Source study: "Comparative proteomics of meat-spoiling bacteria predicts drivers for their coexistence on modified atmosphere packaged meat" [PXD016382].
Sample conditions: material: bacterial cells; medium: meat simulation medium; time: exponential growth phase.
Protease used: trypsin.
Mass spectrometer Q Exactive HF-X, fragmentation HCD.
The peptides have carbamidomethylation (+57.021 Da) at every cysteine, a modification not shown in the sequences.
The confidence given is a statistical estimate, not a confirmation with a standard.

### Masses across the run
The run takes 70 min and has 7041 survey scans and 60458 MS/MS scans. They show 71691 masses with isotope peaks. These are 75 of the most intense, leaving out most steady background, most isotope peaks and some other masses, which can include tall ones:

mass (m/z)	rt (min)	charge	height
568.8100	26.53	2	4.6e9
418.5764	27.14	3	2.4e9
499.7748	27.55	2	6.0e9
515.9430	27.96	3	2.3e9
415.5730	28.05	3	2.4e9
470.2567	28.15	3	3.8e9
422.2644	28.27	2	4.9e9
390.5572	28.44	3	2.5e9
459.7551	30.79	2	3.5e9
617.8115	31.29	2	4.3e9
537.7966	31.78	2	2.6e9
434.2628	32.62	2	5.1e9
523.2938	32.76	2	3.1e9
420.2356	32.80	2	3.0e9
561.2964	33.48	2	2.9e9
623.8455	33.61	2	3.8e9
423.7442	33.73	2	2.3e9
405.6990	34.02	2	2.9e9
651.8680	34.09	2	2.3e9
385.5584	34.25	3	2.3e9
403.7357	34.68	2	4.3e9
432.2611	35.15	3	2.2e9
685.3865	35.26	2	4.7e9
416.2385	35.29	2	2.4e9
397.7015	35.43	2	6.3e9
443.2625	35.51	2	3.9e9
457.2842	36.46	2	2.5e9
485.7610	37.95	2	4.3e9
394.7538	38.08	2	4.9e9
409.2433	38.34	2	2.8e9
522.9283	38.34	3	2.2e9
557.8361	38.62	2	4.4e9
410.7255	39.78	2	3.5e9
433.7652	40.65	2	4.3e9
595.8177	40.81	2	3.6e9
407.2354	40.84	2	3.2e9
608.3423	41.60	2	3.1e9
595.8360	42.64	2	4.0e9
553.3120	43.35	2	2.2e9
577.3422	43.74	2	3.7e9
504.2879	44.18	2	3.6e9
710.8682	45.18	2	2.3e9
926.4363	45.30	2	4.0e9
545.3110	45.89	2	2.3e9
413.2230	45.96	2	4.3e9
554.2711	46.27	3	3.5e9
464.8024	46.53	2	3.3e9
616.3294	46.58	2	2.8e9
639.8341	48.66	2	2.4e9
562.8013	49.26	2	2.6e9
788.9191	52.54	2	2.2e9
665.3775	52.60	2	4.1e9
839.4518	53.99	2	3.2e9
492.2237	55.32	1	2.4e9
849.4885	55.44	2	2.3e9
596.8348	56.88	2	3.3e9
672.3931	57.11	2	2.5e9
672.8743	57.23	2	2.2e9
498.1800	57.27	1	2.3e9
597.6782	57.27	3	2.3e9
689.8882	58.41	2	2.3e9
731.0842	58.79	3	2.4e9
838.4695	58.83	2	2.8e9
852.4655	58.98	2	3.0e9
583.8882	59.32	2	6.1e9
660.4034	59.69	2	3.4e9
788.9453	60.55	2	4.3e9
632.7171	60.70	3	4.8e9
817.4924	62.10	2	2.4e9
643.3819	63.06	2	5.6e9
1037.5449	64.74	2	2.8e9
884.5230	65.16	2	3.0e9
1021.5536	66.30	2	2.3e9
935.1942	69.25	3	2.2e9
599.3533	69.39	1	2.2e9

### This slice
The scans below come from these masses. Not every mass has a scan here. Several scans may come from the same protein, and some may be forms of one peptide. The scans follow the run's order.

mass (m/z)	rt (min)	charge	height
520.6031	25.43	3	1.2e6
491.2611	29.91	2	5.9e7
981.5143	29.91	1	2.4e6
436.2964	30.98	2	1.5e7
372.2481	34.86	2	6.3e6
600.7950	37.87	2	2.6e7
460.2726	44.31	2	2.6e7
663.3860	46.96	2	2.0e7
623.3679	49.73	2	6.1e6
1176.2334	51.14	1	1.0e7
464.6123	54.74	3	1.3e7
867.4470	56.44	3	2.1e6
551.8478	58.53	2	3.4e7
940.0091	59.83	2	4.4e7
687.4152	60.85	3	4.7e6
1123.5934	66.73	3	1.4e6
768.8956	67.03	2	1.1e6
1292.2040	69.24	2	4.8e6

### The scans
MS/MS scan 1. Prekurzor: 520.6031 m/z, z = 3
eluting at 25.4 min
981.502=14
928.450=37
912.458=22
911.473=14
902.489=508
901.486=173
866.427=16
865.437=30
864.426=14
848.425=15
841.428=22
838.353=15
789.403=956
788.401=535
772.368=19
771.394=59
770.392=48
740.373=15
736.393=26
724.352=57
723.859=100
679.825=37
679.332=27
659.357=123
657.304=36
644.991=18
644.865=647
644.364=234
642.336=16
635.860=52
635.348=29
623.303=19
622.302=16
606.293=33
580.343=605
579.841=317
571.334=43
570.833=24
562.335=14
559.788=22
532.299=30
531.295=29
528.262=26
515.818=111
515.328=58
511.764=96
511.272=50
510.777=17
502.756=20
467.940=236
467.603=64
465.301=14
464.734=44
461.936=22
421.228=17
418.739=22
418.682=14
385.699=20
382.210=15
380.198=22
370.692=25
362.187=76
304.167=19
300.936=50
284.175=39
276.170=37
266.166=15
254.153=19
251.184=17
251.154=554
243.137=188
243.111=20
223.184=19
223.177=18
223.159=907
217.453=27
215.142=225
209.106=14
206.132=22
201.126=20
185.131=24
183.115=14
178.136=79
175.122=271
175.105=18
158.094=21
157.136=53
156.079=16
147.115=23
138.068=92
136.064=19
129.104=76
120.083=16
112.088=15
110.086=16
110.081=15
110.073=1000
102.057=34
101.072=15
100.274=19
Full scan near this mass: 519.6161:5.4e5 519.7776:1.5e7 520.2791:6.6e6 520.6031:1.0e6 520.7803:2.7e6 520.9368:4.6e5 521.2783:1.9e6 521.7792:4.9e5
Candidate sequences:
#1 IAQEHAQFDVHHK - 50%
Labelled peaks: 101.072 [immonium Q], 102.057 [immonium E], 110.073 [immonium H], 120.083 [immonium F], 129.104 [y1-H2O], 147.115 [y1], 157.136 [a2], 185.131 [b2], 266.166 [y2-H2O], 284.175 [y2], 421.228 [y3], 559.788 [y9^2+], 679.332 [y11-H2O^2+], 679.825 [y11-NH3^2+], 723.859 [y12^2+], 981.502 [y8]
Likely interfering peptide: HIEQNLER (2+), giving 175.122 [y1], 251.154 [b2], 304.167 [y2], 380.198 [b3], 531.295 [y4], 622.302 [b5], 659.357 [y5], 788.401 [y6], 901.486 [y7]

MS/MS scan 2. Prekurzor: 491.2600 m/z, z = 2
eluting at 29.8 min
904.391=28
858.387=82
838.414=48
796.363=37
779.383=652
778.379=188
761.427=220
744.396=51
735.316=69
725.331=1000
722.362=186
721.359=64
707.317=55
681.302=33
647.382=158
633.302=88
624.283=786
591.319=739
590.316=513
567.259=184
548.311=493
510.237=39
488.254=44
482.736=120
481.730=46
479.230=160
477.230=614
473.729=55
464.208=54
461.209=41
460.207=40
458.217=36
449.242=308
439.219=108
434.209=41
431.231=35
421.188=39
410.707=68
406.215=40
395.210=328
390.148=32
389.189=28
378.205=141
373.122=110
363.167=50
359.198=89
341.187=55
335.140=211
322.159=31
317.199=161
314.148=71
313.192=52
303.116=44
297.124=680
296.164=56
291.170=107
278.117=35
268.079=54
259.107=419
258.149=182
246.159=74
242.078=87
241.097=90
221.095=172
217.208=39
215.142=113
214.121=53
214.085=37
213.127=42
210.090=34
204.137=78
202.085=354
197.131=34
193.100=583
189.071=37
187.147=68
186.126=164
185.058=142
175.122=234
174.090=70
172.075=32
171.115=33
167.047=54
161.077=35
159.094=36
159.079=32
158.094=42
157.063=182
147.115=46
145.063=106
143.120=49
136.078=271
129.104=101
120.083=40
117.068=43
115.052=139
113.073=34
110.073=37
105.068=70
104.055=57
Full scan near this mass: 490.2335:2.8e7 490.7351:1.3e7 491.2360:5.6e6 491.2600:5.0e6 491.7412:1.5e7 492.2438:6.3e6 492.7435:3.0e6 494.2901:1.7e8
Candidate sequences:
#1 GYNVVASSGK - 99%
Labelled peaks: 129.104 [y1-H2O], 136.078 [immonium Y], 147.115 [y1], 186.126 [y2-H2O], 193.100 [a2], 204.137 [y2], 221.095 [b2], 291.170 [y3], 313.192 [internal-NVV], 335.140 [b3], 378.205 [y4], 406.215 [a4], 431.231 [y5-H2O], 434.209 [b4], 449.242 [y5], 548.311 [y6], 647.382 [y7], 744.396 [y8-NH3], 761.427 [y8], 778.379 [b8]
Likely interfering peptide: SGLTGGDGYR (2+), giving 145.063 [b2], 175.122 [y1], 258.149 [b3], 359.198 [b4], 395.210 [y3], 510.237 [y4], 567.259 [y5], 624.283 [y6], 725.331 [y7], 838.414 [y8]

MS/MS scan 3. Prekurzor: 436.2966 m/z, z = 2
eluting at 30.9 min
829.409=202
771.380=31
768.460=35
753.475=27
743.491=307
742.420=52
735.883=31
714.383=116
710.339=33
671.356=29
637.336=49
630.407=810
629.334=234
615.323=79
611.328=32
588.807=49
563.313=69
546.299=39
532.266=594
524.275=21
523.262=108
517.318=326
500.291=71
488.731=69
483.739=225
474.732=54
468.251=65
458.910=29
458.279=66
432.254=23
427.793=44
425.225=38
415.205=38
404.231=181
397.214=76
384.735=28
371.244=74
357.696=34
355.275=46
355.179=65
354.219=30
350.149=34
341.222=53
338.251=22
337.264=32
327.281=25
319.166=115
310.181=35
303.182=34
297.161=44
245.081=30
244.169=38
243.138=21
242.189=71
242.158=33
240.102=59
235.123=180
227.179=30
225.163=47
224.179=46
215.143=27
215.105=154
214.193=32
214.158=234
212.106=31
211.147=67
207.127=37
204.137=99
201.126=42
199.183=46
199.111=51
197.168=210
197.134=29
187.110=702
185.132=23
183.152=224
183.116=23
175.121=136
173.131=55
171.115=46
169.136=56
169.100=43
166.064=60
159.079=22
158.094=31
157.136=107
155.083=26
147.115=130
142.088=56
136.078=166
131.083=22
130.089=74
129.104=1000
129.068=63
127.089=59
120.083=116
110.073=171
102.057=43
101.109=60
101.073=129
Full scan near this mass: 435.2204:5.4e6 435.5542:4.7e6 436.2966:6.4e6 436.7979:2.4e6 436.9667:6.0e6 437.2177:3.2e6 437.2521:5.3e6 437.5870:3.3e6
Candidate sequences:
#1 KIIITAGR - 90%
Labelled peaks: 101.109 [a1], 158.094 [y1-NH3], 175.121 [y1], 214.193 [a2], 224.179 [b2-H2O], 225.163 [b2-NH3], 242.189 [b2], 303.182 [y3], 327.281 [a3], 337.264 [b3-H2O], 338.251 [b3-NH3], 355.275 [b3], 404.231 [y4], 500.291 [y5-NH3], 517.318 [y5], 630.407 [y6], 743.491 [y7]

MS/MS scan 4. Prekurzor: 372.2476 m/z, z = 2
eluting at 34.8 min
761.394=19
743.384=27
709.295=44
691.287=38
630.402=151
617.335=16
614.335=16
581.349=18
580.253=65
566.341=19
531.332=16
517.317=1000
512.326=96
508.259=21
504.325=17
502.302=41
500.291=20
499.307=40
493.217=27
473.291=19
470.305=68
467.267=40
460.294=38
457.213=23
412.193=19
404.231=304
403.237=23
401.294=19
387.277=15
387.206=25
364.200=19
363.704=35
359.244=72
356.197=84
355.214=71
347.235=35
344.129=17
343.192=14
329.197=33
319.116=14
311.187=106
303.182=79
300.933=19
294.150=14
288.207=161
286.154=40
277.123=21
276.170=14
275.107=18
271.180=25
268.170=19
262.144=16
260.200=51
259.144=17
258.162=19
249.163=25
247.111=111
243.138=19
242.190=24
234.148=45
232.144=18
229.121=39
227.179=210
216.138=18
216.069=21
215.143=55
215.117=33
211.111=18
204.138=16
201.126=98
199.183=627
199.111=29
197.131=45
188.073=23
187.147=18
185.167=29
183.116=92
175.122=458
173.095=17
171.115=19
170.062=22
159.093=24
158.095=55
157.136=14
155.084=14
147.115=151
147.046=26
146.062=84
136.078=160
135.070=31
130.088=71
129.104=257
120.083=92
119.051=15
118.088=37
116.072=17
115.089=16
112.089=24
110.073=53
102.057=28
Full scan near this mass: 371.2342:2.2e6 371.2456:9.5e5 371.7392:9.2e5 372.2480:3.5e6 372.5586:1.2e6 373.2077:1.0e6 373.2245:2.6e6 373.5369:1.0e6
Relative to scan 3, this peptide measures about 128.10 Da lighter. Shared peaks include that scan's y1, y3, y4, y5 and y6. Moved by the same mass: that scan's b3 to 227.179 (b2 here).
Candidate sequences:
#1 IIITAGR - 99%
Labelled peaks: 112.089 [immonium R-NH3], 155.084 [internal-TA-H2O], 158.095 [y1-NH3], 173.095 [internal-TA], 175.122 [y1], 187.147 [internal-IT-CO], 197.131 [internal-IT-H2O], 199.183 [a2], 215.117 [y2-NH3], 215.143 [internal-IT], 227.179 [b2], 232.144 [y2], 286.154 [y3-NH3], 303.182 [y3], 387.206 [y4-NH3], 404.231 [y4], 499.307 [y5-H2O], 500.291 [y5-NH3], 517.317 [y5], 630.402 [y6]

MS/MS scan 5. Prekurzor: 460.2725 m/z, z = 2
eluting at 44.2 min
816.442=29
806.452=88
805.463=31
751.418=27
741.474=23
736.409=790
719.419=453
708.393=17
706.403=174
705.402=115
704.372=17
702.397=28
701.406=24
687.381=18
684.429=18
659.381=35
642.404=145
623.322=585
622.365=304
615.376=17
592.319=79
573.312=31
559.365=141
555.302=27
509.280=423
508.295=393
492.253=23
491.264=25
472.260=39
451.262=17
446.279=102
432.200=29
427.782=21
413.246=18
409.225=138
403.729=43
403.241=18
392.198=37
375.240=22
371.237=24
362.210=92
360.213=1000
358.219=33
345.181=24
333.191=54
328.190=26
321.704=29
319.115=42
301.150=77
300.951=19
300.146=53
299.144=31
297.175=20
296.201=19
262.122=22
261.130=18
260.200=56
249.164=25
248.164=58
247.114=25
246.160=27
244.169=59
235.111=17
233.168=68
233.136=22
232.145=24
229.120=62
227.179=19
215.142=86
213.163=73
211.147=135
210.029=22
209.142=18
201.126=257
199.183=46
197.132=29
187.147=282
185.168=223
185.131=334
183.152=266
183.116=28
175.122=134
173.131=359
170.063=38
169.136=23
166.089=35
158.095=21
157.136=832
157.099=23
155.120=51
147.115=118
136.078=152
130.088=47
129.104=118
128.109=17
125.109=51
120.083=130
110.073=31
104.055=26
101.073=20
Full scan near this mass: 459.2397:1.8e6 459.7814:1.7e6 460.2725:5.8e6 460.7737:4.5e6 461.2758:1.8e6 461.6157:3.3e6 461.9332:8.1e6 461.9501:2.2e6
Candidate sequences:
#1 LSPLFNTK - 99%
Labelled peaks: 120.083 [immonium F], 129.104 [y1-H2O], 130.088 [y1-NH3], 147.115 [y1], 173.131 [a2], 183.116 [b2-H2O], 201.126 [b2], 248.164 [y2], 345.181 [y3-NH3], 358.219 [internal-PLF], 360.213 [y6^2+], 362.210 [y3], 403.729 [y7^2+], 451.262 [precursor-H2O^2+], 472.260 [internal-PLFN], 491.264 [y4-H2O], 492.253 [y4-NH3], 509.280 [y4], 573.312 [internal-PLFNT], 622.365 [y5], 701.406 [y6-H2O], 702.397 [y6-NH3], 719.419 [y6], 806.452 [y7]
Likely interfering peptide: IVM(+15.99)LLTGR (2+), giving 175.122 [y1], 213.163 [b2], 232.145 [y2], 333.191 [y3], 446.279 [y4], 559.365 [y5], 706.403 [y6]

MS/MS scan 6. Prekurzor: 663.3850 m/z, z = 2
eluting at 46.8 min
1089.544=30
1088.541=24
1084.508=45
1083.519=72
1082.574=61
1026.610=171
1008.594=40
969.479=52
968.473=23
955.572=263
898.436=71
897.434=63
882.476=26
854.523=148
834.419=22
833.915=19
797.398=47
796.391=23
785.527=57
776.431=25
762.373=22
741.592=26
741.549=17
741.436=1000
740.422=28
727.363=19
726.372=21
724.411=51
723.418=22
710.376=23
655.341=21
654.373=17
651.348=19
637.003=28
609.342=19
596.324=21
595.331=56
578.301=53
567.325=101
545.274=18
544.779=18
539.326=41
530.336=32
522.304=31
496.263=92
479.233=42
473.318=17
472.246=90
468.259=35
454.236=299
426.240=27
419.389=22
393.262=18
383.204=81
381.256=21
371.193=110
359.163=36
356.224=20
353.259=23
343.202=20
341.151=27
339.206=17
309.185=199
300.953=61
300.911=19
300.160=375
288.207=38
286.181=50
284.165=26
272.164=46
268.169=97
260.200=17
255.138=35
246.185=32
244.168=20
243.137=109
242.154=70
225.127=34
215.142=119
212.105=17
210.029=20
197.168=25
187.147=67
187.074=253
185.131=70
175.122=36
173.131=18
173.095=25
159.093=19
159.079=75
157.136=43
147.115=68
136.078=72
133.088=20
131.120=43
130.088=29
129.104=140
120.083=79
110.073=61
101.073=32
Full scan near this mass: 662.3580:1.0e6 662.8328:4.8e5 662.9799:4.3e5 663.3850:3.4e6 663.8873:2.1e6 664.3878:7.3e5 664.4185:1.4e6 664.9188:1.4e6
Candidate sequences:
#1 DALATIPNGNIVK - 99%
Labelled peaks: 129.104 [y1-H2O], 130.088 [y1-NH3], 147.115 [y1], 157.136 [internal-AL-CO], 159.079 [a2], 173.095 [internal-AT], 185.131 [internal-AL], 187.074 [b2], 187.147 [internal-TI-CO], 212.105 [internal-PN], 215.142 [internal-TI], 246.185 [y2], 268.169 [internal-LAT-H2O], 272.164 [a3], 286.181 [internal-LAT], 300.160 [b3], 426.240 [internal-TIPN], 454.236 [b5-H2O], 472.246 [b5], 473.318 [y4], 496.263 [internal-PNGNI], 530.336 [y5], 567.325 [b6-H2O], 595.331 [internal-PNGNIV], 654.373 [precursor-H2O^2+], 724.411 [y7-NH3], 741.436 [y7], 854.523 [y8], 955.572 [y9], 1008.594 [y10-H2O], 1026.610 [y10]

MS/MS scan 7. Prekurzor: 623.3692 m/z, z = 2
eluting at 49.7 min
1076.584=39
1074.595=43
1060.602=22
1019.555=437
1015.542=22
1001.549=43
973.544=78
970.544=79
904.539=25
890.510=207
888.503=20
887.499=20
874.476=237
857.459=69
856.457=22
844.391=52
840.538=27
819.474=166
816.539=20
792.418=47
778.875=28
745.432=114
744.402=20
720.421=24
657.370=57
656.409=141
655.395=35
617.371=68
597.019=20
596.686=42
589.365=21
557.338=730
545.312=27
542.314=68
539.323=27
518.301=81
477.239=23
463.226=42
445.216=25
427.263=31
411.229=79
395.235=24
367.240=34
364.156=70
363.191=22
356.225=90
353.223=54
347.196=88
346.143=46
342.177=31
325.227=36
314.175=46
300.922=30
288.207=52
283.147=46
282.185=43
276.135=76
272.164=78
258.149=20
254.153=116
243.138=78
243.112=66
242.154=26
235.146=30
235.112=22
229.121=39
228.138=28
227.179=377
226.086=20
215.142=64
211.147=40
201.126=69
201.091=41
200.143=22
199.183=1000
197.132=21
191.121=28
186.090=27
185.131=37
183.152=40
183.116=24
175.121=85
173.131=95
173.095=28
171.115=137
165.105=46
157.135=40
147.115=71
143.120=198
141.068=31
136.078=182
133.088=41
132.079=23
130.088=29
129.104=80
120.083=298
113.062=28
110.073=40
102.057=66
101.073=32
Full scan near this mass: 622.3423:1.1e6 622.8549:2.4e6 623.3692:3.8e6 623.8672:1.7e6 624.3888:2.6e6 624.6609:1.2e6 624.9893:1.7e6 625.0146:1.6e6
Candidate sequences:
#1 LIEAYVPIAEK - 99%
Labelled peaks: 102.057 [immonium E], 129.104 [y1-H2O], 130.088 [y1-NH3], 136.078 [immonium Y], 147.115 [y1], 157.135 [internal-IA-CO], 173.095 [internal-EA-CO], 183.152 [internal-PI-CO], 185.131 [internal-IA], 197.132 [internal-VP], 199.183 [a2], 201.091 [internal-EA], 211.147 [internal-PI], 215.142 [internal-IE-CO], 227.179 [b2], 235.112 [internal-AY], 243.138 [internal-IE], 258.149 [y2-H2O], 282.185 [internal-PIA], 314.175 [internal-IEA], 346.143 [internal-EAY-H2O], 347.196 [y3], 356.225 [b3], 364.156 [internal-EAY], 411.229 [internal-PIAE], 427.263 [b4], 463.226 [internal-EAYV], 477.239 [internal-IEAY], 539.323 [y5-H2O], 557.338 [y5], 656.409 [y6], 819.474 [y7], 890.510 [y8], 1001.549 [y9-H2O], 1019.555 [y9]
Likely interfering peptide: GLTVEQVTELR (2+), giving 171.115 [b2], 175.121 [y1], 272.164 [b3], 288.207 [y2], 518.301 [y4], 617.371 [y5], 745.432 [y6], 874.476 [y7], 973.544 [y8], 1074.595 [y9]

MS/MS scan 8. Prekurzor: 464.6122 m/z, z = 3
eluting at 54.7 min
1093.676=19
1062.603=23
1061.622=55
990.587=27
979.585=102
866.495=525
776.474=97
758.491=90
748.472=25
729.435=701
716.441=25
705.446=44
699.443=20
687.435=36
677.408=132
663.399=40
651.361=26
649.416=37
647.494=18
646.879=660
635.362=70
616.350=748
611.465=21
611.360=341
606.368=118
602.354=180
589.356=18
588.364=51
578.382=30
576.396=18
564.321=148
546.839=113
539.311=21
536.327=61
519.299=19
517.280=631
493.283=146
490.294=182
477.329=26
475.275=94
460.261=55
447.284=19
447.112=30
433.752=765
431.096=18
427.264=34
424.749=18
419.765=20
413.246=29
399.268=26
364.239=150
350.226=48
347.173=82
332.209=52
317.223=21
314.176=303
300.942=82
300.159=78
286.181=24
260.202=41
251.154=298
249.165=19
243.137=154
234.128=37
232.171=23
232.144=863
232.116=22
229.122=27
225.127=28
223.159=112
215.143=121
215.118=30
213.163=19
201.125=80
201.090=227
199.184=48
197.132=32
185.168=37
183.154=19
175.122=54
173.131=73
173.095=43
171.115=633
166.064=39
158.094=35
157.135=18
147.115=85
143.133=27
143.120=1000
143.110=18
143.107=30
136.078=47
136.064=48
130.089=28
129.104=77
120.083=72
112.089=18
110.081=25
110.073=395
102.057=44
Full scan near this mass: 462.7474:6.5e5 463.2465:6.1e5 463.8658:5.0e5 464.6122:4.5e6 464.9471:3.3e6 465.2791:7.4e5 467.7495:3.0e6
Candidate sequences:
#1 VAELIHLVGLDGR - 99%
Labelled peaks: 102.057 [immonium E], 110.073 [immonium H], 112.089 [immonium R-NH3], 143.120 [a2], 158.094 [y1-NH3], 171.115 [b2], 173.095 [internal-AE-CO], 175.122 [y1], 185.168 [internal-LV-CO], 201.090 [internal-AE], 201.125 [internal-LD-CO], 213.163 [internal-LV], 215.118 [y2-NH3], 215.143 [internal-EL-CO], 223.159 [internal-IH-CO], 225.127 [internal-EL-H2O], 229.122 [internal-LD], 232.144 [y2], 243.137 [internal-EL], 251.154 [internal-IH], 300.159 [b3], 314.176 [internal-AEL], 347.173 [y3], 350.226 [internal-HLV], 364.239 [internal-LIH], 413.246 [b4], 424.749 [y8-H2O^2+], 427.264 [internal-AELI], 433.752 [y8^2+], 460.261 [y4], 477.329 [internal-LIHL], 490.294 [y9^2+], 493.283 [internal-ELIH], 517.280 [y5], 546.839 [y10^2+], 602.354 [y11-H2O^2+], 611.360 [y11^2+], 616.350 [y6], 646.879 [y12^2+], 663.399 [b6], 729.435 [y7], 776.474 [b7], 866.495 [y8], 979.585 [y9]

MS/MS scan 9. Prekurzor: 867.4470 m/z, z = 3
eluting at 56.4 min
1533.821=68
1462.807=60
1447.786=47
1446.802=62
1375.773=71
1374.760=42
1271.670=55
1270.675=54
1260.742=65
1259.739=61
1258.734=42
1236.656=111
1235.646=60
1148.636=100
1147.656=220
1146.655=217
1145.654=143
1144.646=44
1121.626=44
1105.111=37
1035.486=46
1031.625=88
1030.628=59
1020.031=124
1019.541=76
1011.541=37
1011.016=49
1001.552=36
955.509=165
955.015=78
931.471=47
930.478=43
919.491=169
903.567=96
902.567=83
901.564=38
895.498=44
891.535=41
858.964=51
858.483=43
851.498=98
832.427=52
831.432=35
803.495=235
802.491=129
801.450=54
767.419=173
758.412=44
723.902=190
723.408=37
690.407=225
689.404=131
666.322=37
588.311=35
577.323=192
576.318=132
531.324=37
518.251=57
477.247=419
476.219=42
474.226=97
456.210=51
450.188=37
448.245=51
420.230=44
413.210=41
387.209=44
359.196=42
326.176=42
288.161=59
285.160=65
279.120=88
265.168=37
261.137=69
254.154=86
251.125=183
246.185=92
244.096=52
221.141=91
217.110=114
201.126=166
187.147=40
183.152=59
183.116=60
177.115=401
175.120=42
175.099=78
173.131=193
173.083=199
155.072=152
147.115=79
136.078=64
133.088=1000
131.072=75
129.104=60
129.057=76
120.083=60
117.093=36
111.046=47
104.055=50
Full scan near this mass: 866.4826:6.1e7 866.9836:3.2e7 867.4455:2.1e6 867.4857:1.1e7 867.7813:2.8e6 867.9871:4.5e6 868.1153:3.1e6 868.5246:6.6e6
Candidate sequences:
#1 MFNGLEAPTQGAIHINDVMISDVK - 85%
Labelled peaks: 104.055 [immonium M], 120.083 [immonium F], 129.104 [y1-H2O], 147.115 [y1], 246.185 [y2], 251.125 [a2], 279.120 [b2], 448.245 [y4], 450.188 [b4], 919.491 [y17^2+], 955.015 [y18^2+], 955.509 [y18^2+ 13C], 1011.016 [y19-NH3^2+], 1019.541 [y19^2+], 1270.675 [y11], 1271.670 [y11 13C]
Likely interfering peptide: LSASDIDQVILVGGSTR (2+), giving 175.120 [y1], 201.126 [b2], 359.196 [b4], 420.230 [y4], 474.226 [b5], 477.247 [y5], 576.318 [y6], 689.404 [y7], 802.491 [y8], 901.564 [y9], 1144.646 [y11]

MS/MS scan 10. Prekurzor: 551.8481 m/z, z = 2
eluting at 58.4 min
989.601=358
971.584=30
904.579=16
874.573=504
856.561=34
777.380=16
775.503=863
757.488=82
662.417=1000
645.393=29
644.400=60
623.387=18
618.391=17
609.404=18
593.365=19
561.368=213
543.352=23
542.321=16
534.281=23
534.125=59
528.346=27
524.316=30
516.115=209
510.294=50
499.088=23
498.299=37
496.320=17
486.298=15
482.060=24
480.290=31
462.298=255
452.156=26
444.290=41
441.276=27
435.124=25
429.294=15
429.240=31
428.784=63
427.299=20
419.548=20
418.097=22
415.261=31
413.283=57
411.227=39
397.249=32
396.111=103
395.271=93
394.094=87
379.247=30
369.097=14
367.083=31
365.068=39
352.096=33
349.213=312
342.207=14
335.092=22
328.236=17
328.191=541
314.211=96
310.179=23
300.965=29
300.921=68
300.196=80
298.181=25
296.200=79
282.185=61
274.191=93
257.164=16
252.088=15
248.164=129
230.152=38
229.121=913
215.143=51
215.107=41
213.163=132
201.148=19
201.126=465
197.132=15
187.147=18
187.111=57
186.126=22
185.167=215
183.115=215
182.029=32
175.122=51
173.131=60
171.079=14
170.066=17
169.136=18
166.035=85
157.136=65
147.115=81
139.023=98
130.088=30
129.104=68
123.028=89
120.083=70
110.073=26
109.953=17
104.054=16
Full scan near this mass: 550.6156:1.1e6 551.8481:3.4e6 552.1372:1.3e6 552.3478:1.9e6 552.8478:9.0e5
Candidate sequences:
#1 LDVLTVLTTK - 99%
Labelled peaks: 129.104 [y1-H2O], 130.088 [y1-NH3], 147.115 [y1], 185.167 [internal-VL-CO], 187.111 [internal-DV-CO], 187.147 [internal-LT-CO], 197.132 [internal-LT-H2O], 201.126 [a2], 213.163 [internal-VL], 215.107 [internal-DV], 215.143 [internal-LT], 229.121 [b2], 230.152 [y2-H2O], 248.164 [y2], 296.200 [internal-VLT-H2O], 300.196 [a3], 310.179 [b3-H2O], 314.211 [internal-VLT], 328.191 [b3], 349.213 [y3], 379.247 [y7-H2O^2+], 413.283 [a4], 415.261 [internal-TVLT], 427.299 [internal-LTVL], 428.784 [y8-H2O^2+], 429.240 [internal-DVLT], 441.276 [b4], 444.290 [y4-H2O], 462.298 [y4], 486.298 [y9-H2O^2+], 524.316 [b5-H2O], 542.321 [b5], 543.352 [y5-H2O], 561.368 [y5], 623.387 [b6-H2O], 644.400 [y6-H2O], 645.393 [y6-NH3], 662.417 [y6], 757.488 [y7-H2O], 775.503 [y7], 856.561 [y8-H2O], 874.573 [y8], 971.584 [y9-H2O], 989.601 [y9]

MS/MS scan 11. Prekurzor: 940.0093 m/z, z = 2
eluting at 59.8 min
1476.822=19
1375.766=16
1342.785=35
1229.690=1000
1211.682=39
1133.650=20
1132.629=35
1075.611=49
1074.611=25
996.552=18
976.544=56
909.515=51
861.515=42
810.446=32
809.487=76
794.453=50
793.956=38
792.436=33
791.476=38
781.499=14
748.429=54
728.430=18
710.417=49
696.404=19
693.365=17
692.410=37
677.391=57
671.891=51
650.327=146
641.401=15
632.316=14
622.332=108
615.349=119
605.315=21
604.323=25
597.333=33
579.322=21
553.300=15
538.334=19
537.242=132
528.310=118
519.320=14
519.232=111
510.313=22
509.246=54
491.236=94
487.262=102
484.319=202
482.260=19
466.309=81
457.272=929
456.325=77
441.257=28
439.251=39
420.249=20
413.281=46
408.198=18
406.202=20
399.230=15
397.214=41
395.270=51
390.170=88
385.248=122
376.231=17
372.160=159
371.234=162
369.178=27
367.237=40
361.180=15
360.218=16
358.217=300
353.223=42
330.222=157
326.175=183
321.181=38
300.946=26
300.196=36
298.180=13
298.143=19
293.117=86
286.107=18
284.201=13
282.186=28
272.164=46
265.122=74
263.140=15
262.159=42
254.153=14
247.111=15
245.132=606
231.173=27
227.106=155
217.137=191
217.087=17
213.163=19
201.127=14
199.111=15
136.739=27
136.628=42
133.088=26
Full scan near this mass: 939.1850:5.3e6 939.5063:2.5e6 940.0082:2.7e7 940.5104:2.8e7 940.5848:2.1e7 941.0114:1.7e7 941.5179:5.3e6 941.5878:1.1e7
Candidate sequences:
#1 EYPFIPGVDIAGTVVSSK - 99%
Labelled peaks: 254.153 [internal-PGV], 265.122 [a2], 282.186 [internal-TVV-H2O], 293.117 [b2], 300.196 [internal-TVV], 321.181 [y3], 358.217 [internal-PFI], 367.237 [internal-IPGV], 372.160 [b3-H2O], 390.170 [b3], 399.230 [internal-VDIA], 408.198 [internal-YPF], 420.249 [y4], 509.246 [a4], 519.232 [b4-H2O], 519.320 [y5], 537.242 [b4], 615.349 [y13^2+], 622.332 [a5], 632.316 [b5-H2O], 650.327 [b5], 671.891 [y14^2+], 677.391 [y7], 748.429 [y8], 793.956 [y16^2+], 794.453 [y16^2+ 13C], 861.515 [y9], 976.544 [y10], 1075.611 [y11], 1132.629 [y12], 1211.682 [y13-H2O], 1229.690 [y13], 1342.785 [y14]

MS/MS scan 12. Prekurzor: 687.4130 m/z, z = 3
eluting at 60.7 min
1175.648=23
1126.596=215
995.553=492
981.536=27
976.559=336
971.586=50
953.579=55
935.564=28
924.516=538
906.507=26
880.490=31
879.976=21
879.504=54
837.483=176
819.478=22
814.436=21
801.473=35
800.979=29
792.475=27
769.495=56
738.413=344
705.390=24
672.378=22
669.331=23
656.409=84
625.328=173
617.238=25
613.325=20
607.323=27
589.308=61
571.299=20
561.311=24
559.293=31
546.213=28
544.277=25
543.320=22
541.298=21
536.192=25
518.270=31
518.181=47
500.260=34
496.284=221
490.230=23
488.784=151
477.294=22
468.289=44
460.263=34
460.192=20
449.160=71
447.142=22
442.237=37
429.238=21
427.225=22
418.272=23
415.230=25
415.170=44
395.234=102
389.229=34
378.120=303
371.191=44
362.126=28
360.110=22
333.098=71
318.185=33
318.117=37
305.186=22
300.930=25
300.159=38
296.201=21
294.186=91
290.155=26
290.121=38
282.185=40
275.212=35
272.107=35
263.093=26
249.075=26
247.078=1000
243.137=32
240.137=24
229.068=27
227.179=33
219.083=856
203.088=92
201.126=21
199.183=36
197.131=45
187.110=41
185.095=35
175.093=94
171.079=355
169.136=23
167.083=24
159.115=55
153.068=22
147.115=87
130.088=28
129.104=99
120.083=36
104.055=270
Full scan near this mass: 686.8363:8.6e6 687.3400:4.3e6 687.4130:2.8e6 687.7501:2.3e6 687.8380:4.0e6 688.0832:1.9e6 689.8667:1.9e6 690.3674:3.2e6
Candidate sequences:
#1 LKSDVLITTIPSFNLLSAK - 90%
Labelled peaks: 120.083 [immonium F], 129.104 [y1-H2O], 130.088 [y1-NH3], 147.115 [y1], 201.126 [y2-NH3], 305.186 [y3], 418.272 [y4], 427.225 [b4-NH3], 477.294 [b9-H2O^2+], 488.784 [y9^2+], 543.320 [b5], 656.409 [b6], 769.495 [b7], 792.475 [y7], 879.504 [y8], 953.579 [b9-H2O], 971.586 [b9], 976.559 [y9]
Likely interfering peptide: DMMASVLETTFK (2+), giving 247.078 [b2], 294.186 [y2], 378.120 [b3], 395.234 [y3], 449.160 [b4], 496.284 [y4], 536.192 [b5], 625.328 [y5], 738.413 [y6], 837.483 [y7], 924.516 [y8], 995.553 [y9], 1126.596 [y10]

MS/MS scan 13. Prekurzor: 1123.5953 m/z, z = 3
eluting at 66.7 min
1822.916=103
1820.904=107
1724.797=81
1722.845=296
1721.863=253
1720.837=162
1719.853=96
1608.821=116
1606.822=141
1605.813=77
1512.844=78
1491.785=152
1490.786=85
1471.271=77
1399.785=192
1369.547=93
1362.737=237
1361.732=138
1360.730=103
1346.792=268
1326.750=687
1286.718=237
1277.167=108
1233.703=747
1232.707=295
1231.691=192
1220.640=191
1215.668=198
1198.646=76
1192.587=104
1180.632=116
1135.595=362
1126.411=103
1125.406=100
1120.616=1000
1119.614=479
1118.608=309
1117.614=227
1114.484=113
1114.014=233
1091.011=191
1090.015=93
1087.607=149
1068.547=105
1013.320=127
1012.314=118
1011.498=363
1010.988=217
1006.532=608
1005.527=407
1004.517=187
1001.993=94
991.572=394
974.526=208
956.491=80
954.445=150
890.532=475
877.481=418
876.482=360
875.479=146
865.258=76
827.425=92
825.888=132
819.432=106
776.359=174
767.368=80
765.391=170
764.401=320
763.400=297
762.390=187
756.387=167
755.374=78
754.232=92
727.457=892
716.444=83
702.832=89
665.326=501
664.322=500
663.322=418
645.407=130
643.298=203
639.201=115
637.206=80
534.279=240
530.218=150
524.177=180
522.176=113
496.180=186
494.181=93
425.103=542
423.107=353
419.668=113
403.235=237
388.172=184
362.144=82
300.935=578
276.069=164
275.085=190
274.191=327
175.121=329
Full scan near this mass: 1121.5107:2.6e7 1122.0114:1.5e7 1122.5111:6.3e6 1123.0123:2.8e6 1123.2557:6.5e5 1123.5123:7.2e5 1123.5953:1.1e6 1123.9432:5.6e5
Candidate sequences:
#1 RFVSQATDDTATEEVEQLLIETYPTGLLAR with an M+2 precursor - 90%
Labelled peaks: 175.121 [y1], 702.832 [b13-H2O^2+], 727.457 [y7], 776.359 [b14^2+], 825.888 [b15^2+], 890.532 [y8], 954.445 [b17^2+], 991.572 [y9], 1001.993 [b18-H2O^2+], 1010.988 [b18^2+], 1011.498 [b18^2+ 13C], 1120.616 [y10], 1192.587 [b11], 1233.703 [y11], 1346.792 [y12], 1605.813 [y29^2+]

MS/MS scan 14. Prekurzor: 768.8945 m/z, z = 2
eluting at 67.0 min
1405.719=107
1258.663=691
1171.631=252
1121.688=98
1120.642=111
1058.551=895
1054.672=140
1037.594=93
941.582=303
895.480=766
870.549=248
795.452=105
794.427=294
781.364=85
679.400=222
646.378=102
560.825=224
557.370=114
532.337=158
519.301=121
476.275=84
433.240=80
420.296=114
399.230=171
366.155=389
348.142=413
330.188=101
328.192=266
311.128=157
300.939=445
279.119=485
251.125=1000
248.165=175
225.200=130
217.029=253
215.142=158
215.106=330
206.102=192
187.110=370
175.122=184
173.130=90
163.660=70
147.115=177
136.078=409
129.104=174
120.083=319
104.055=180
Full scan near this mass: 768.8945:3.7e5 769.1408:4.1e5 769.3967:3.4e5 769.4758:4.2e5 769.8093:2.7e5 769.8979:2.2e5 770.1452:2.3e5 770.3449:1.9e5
Candidate sequences:
#1 MFSLYTDFMLIR - 99%
Labelled peaks: 104.055 [immonium M], 120.083 [immonium F], 136.078 [immonium Y], 175.122 [y1], 251.125 [a2], 279.119 [b2], 348.142 [b3-H2O], 366.155 [b3], 532.337 [y4], 679.400 [y5], 794.427 [y6], 895.480 [y7], 1058.551 [y8], 1171.631 [y9], 1258.663 [y10], 1405.719 [y11]

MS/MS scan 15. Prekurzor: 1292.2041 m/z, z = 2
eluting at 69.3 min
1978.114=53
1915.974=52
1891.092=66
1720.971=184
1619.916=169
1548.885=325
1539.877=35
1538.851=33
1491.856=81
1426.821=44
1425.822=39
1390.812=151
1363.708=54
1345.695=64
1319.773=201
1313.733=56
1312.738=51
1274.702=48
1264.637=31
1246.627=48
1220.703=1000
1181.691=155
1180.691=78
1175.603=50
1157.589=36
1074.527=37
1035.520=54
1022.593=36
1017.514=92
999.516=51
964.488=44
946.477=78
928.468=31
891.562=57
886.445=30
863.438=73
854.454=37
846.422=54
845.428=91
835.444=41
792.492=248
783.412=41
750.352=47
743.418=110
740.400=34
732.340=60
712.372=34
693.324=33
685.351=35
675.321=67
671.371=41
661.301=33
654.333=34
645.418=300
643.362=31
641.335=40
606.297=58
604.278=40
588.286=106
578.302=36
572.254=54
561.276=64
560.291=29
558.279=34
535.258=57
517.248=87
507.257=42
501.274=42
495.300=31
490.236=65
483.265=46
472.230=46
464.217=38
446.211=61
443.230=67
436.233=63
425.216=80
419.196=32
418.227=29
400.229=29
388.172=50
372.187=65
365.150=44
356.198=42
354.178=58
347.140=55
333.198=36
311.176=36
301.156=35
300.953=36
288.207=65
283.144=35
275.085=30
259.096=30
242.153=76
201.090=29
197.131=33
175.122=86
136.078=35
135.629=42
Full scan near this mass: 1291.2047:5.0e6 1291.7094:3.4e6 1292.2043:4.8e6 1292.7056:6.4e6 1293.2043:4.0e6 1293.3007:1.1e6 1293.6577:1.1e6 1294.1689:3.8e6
Candidate sequences:
#1 YGGSVAASGLTAGTAVPTMVFPFILR - 99%
Labelled peaks: 136.078 [immonium Y], 175.122 [y1], 197.131 [internal-VP], 242.153 [internal-VAA], 288.207 [y2], 301.156 [internal-GGSV], 347.140 [b4-H2O], 365.150 [b4], 446.211 [b5-H2O], 464.217 [b5], 517.248 [b6-H2O], 535.258 [b6], 578.302 [a7], 588.286 [b7-H2O], 606.297 [b7], 645.418 [y5], 675.321 [b8-H2O], 693.324 [b8], 732.340 [b9-H2O], 750.352 [b9], 792.492 [y6], 835.444 [a10], 845.428 [b10-H2O], 863.438 [b10], 891.562 [y7], 946.477 [b11-H2O], 964.488 [b11], 1017.514 [b12-H2O], 1022.593 [y8], 1035.520 [b12], 1074.527 [b13-H2O], 1220.703 [y10], 1246.627 [b15-H2O], 1264.637 [b15], 1319.773 [y11], 1345.695 [b16-H2O], 1363.708 [b16], 1390.812 [y12], 1491.856 [y13], 1548.885 [y14], 1619.916 [y15], 1720.971 [y16], 1891.092 [y18], 1978.114 [y19]

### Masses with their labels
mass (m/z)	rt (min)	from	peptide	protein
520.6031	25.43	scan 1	IAQEHAQFDVHHK (only a guess)	Glycosyltransferase family 4 protein (A0A1D2KXV3), if the peptide is right
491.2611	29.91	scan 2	GYNVVASSGK	yhfP
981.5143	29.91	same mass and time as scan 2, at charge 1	GYNVVASSGK	yhfP
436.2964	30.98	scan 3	KIIITAGR	Glycosyltransferase family 4 protein (A0A1D2KXV3)
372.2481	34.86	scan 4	IIITAGR	Glycosyltransferase family 4 protein (A0A1D2KXV3)
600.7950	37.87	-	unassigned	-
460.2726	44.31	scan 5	LSPLFNTK	Glycosyltransferase family 4 protein (A0A1D2KXV3)
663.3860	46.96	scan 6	DALATIPNGNIVK	yhfP
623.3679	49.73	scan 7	LIEAYVPIAEK	Glycosyltransferase family 4 protein (A0A1D2KXV3)
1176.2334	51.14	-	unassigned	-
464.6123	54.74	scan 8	VAELIHLVGLDGR	metN
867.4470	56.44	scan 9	MFNGLEAPTQGAIHINDVMISDVK	metN
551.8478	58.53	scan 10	LDVLTVLTTK	Glycosyltransferase family 4 protein (A0A1D2KXV3)
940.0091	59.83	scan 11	EYPFIPGVDIAGTVVSSK	yhfP
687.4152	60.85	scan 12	LKSDVLITTIPSFNLLSAK	Glycosyltransferase family 4 protein (A0A1D2KXV3)
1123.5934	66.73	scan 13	RFVSQATDDTATEEVEQLLIETYPTGLLAR with an M+2 precursor	metN
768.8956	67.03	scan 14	MFSLYTDFMLIR	Glycosyltransferase family 4 protein (A0A1D2KXV3)
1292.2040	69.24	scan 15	YGGSVAASGLTAGTAVPTMVFPFILR	yhfP

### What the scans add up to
- Scans 2, 6, 11 and 15: 4 peptides of Putative quinone oxidoreductase (yhfP, A0A2X0QH43). These scans cover residues 47-77, 175-184 and 239-264 of its 330 residues.
- Scans 3, 4, 5, 7, 10, 12 and 14: 7 peptides of Glycosyltransferase family 4 protein (CNY62_02900, A0A1D2KXV3). These scans cover residues 56-63, 96-107, 112-130, 164-173, 208-215 and 225-235 of its 383 residues. Scan 1 may belong here too.
- Scans 8, 9 and 13: 3 peptides of Methionine ABC transporter (ATP-binding protein) (metN, A0A2X0RZC7). These scans cover residues 50-73, 121-133 and 239-268 of its 340 residues.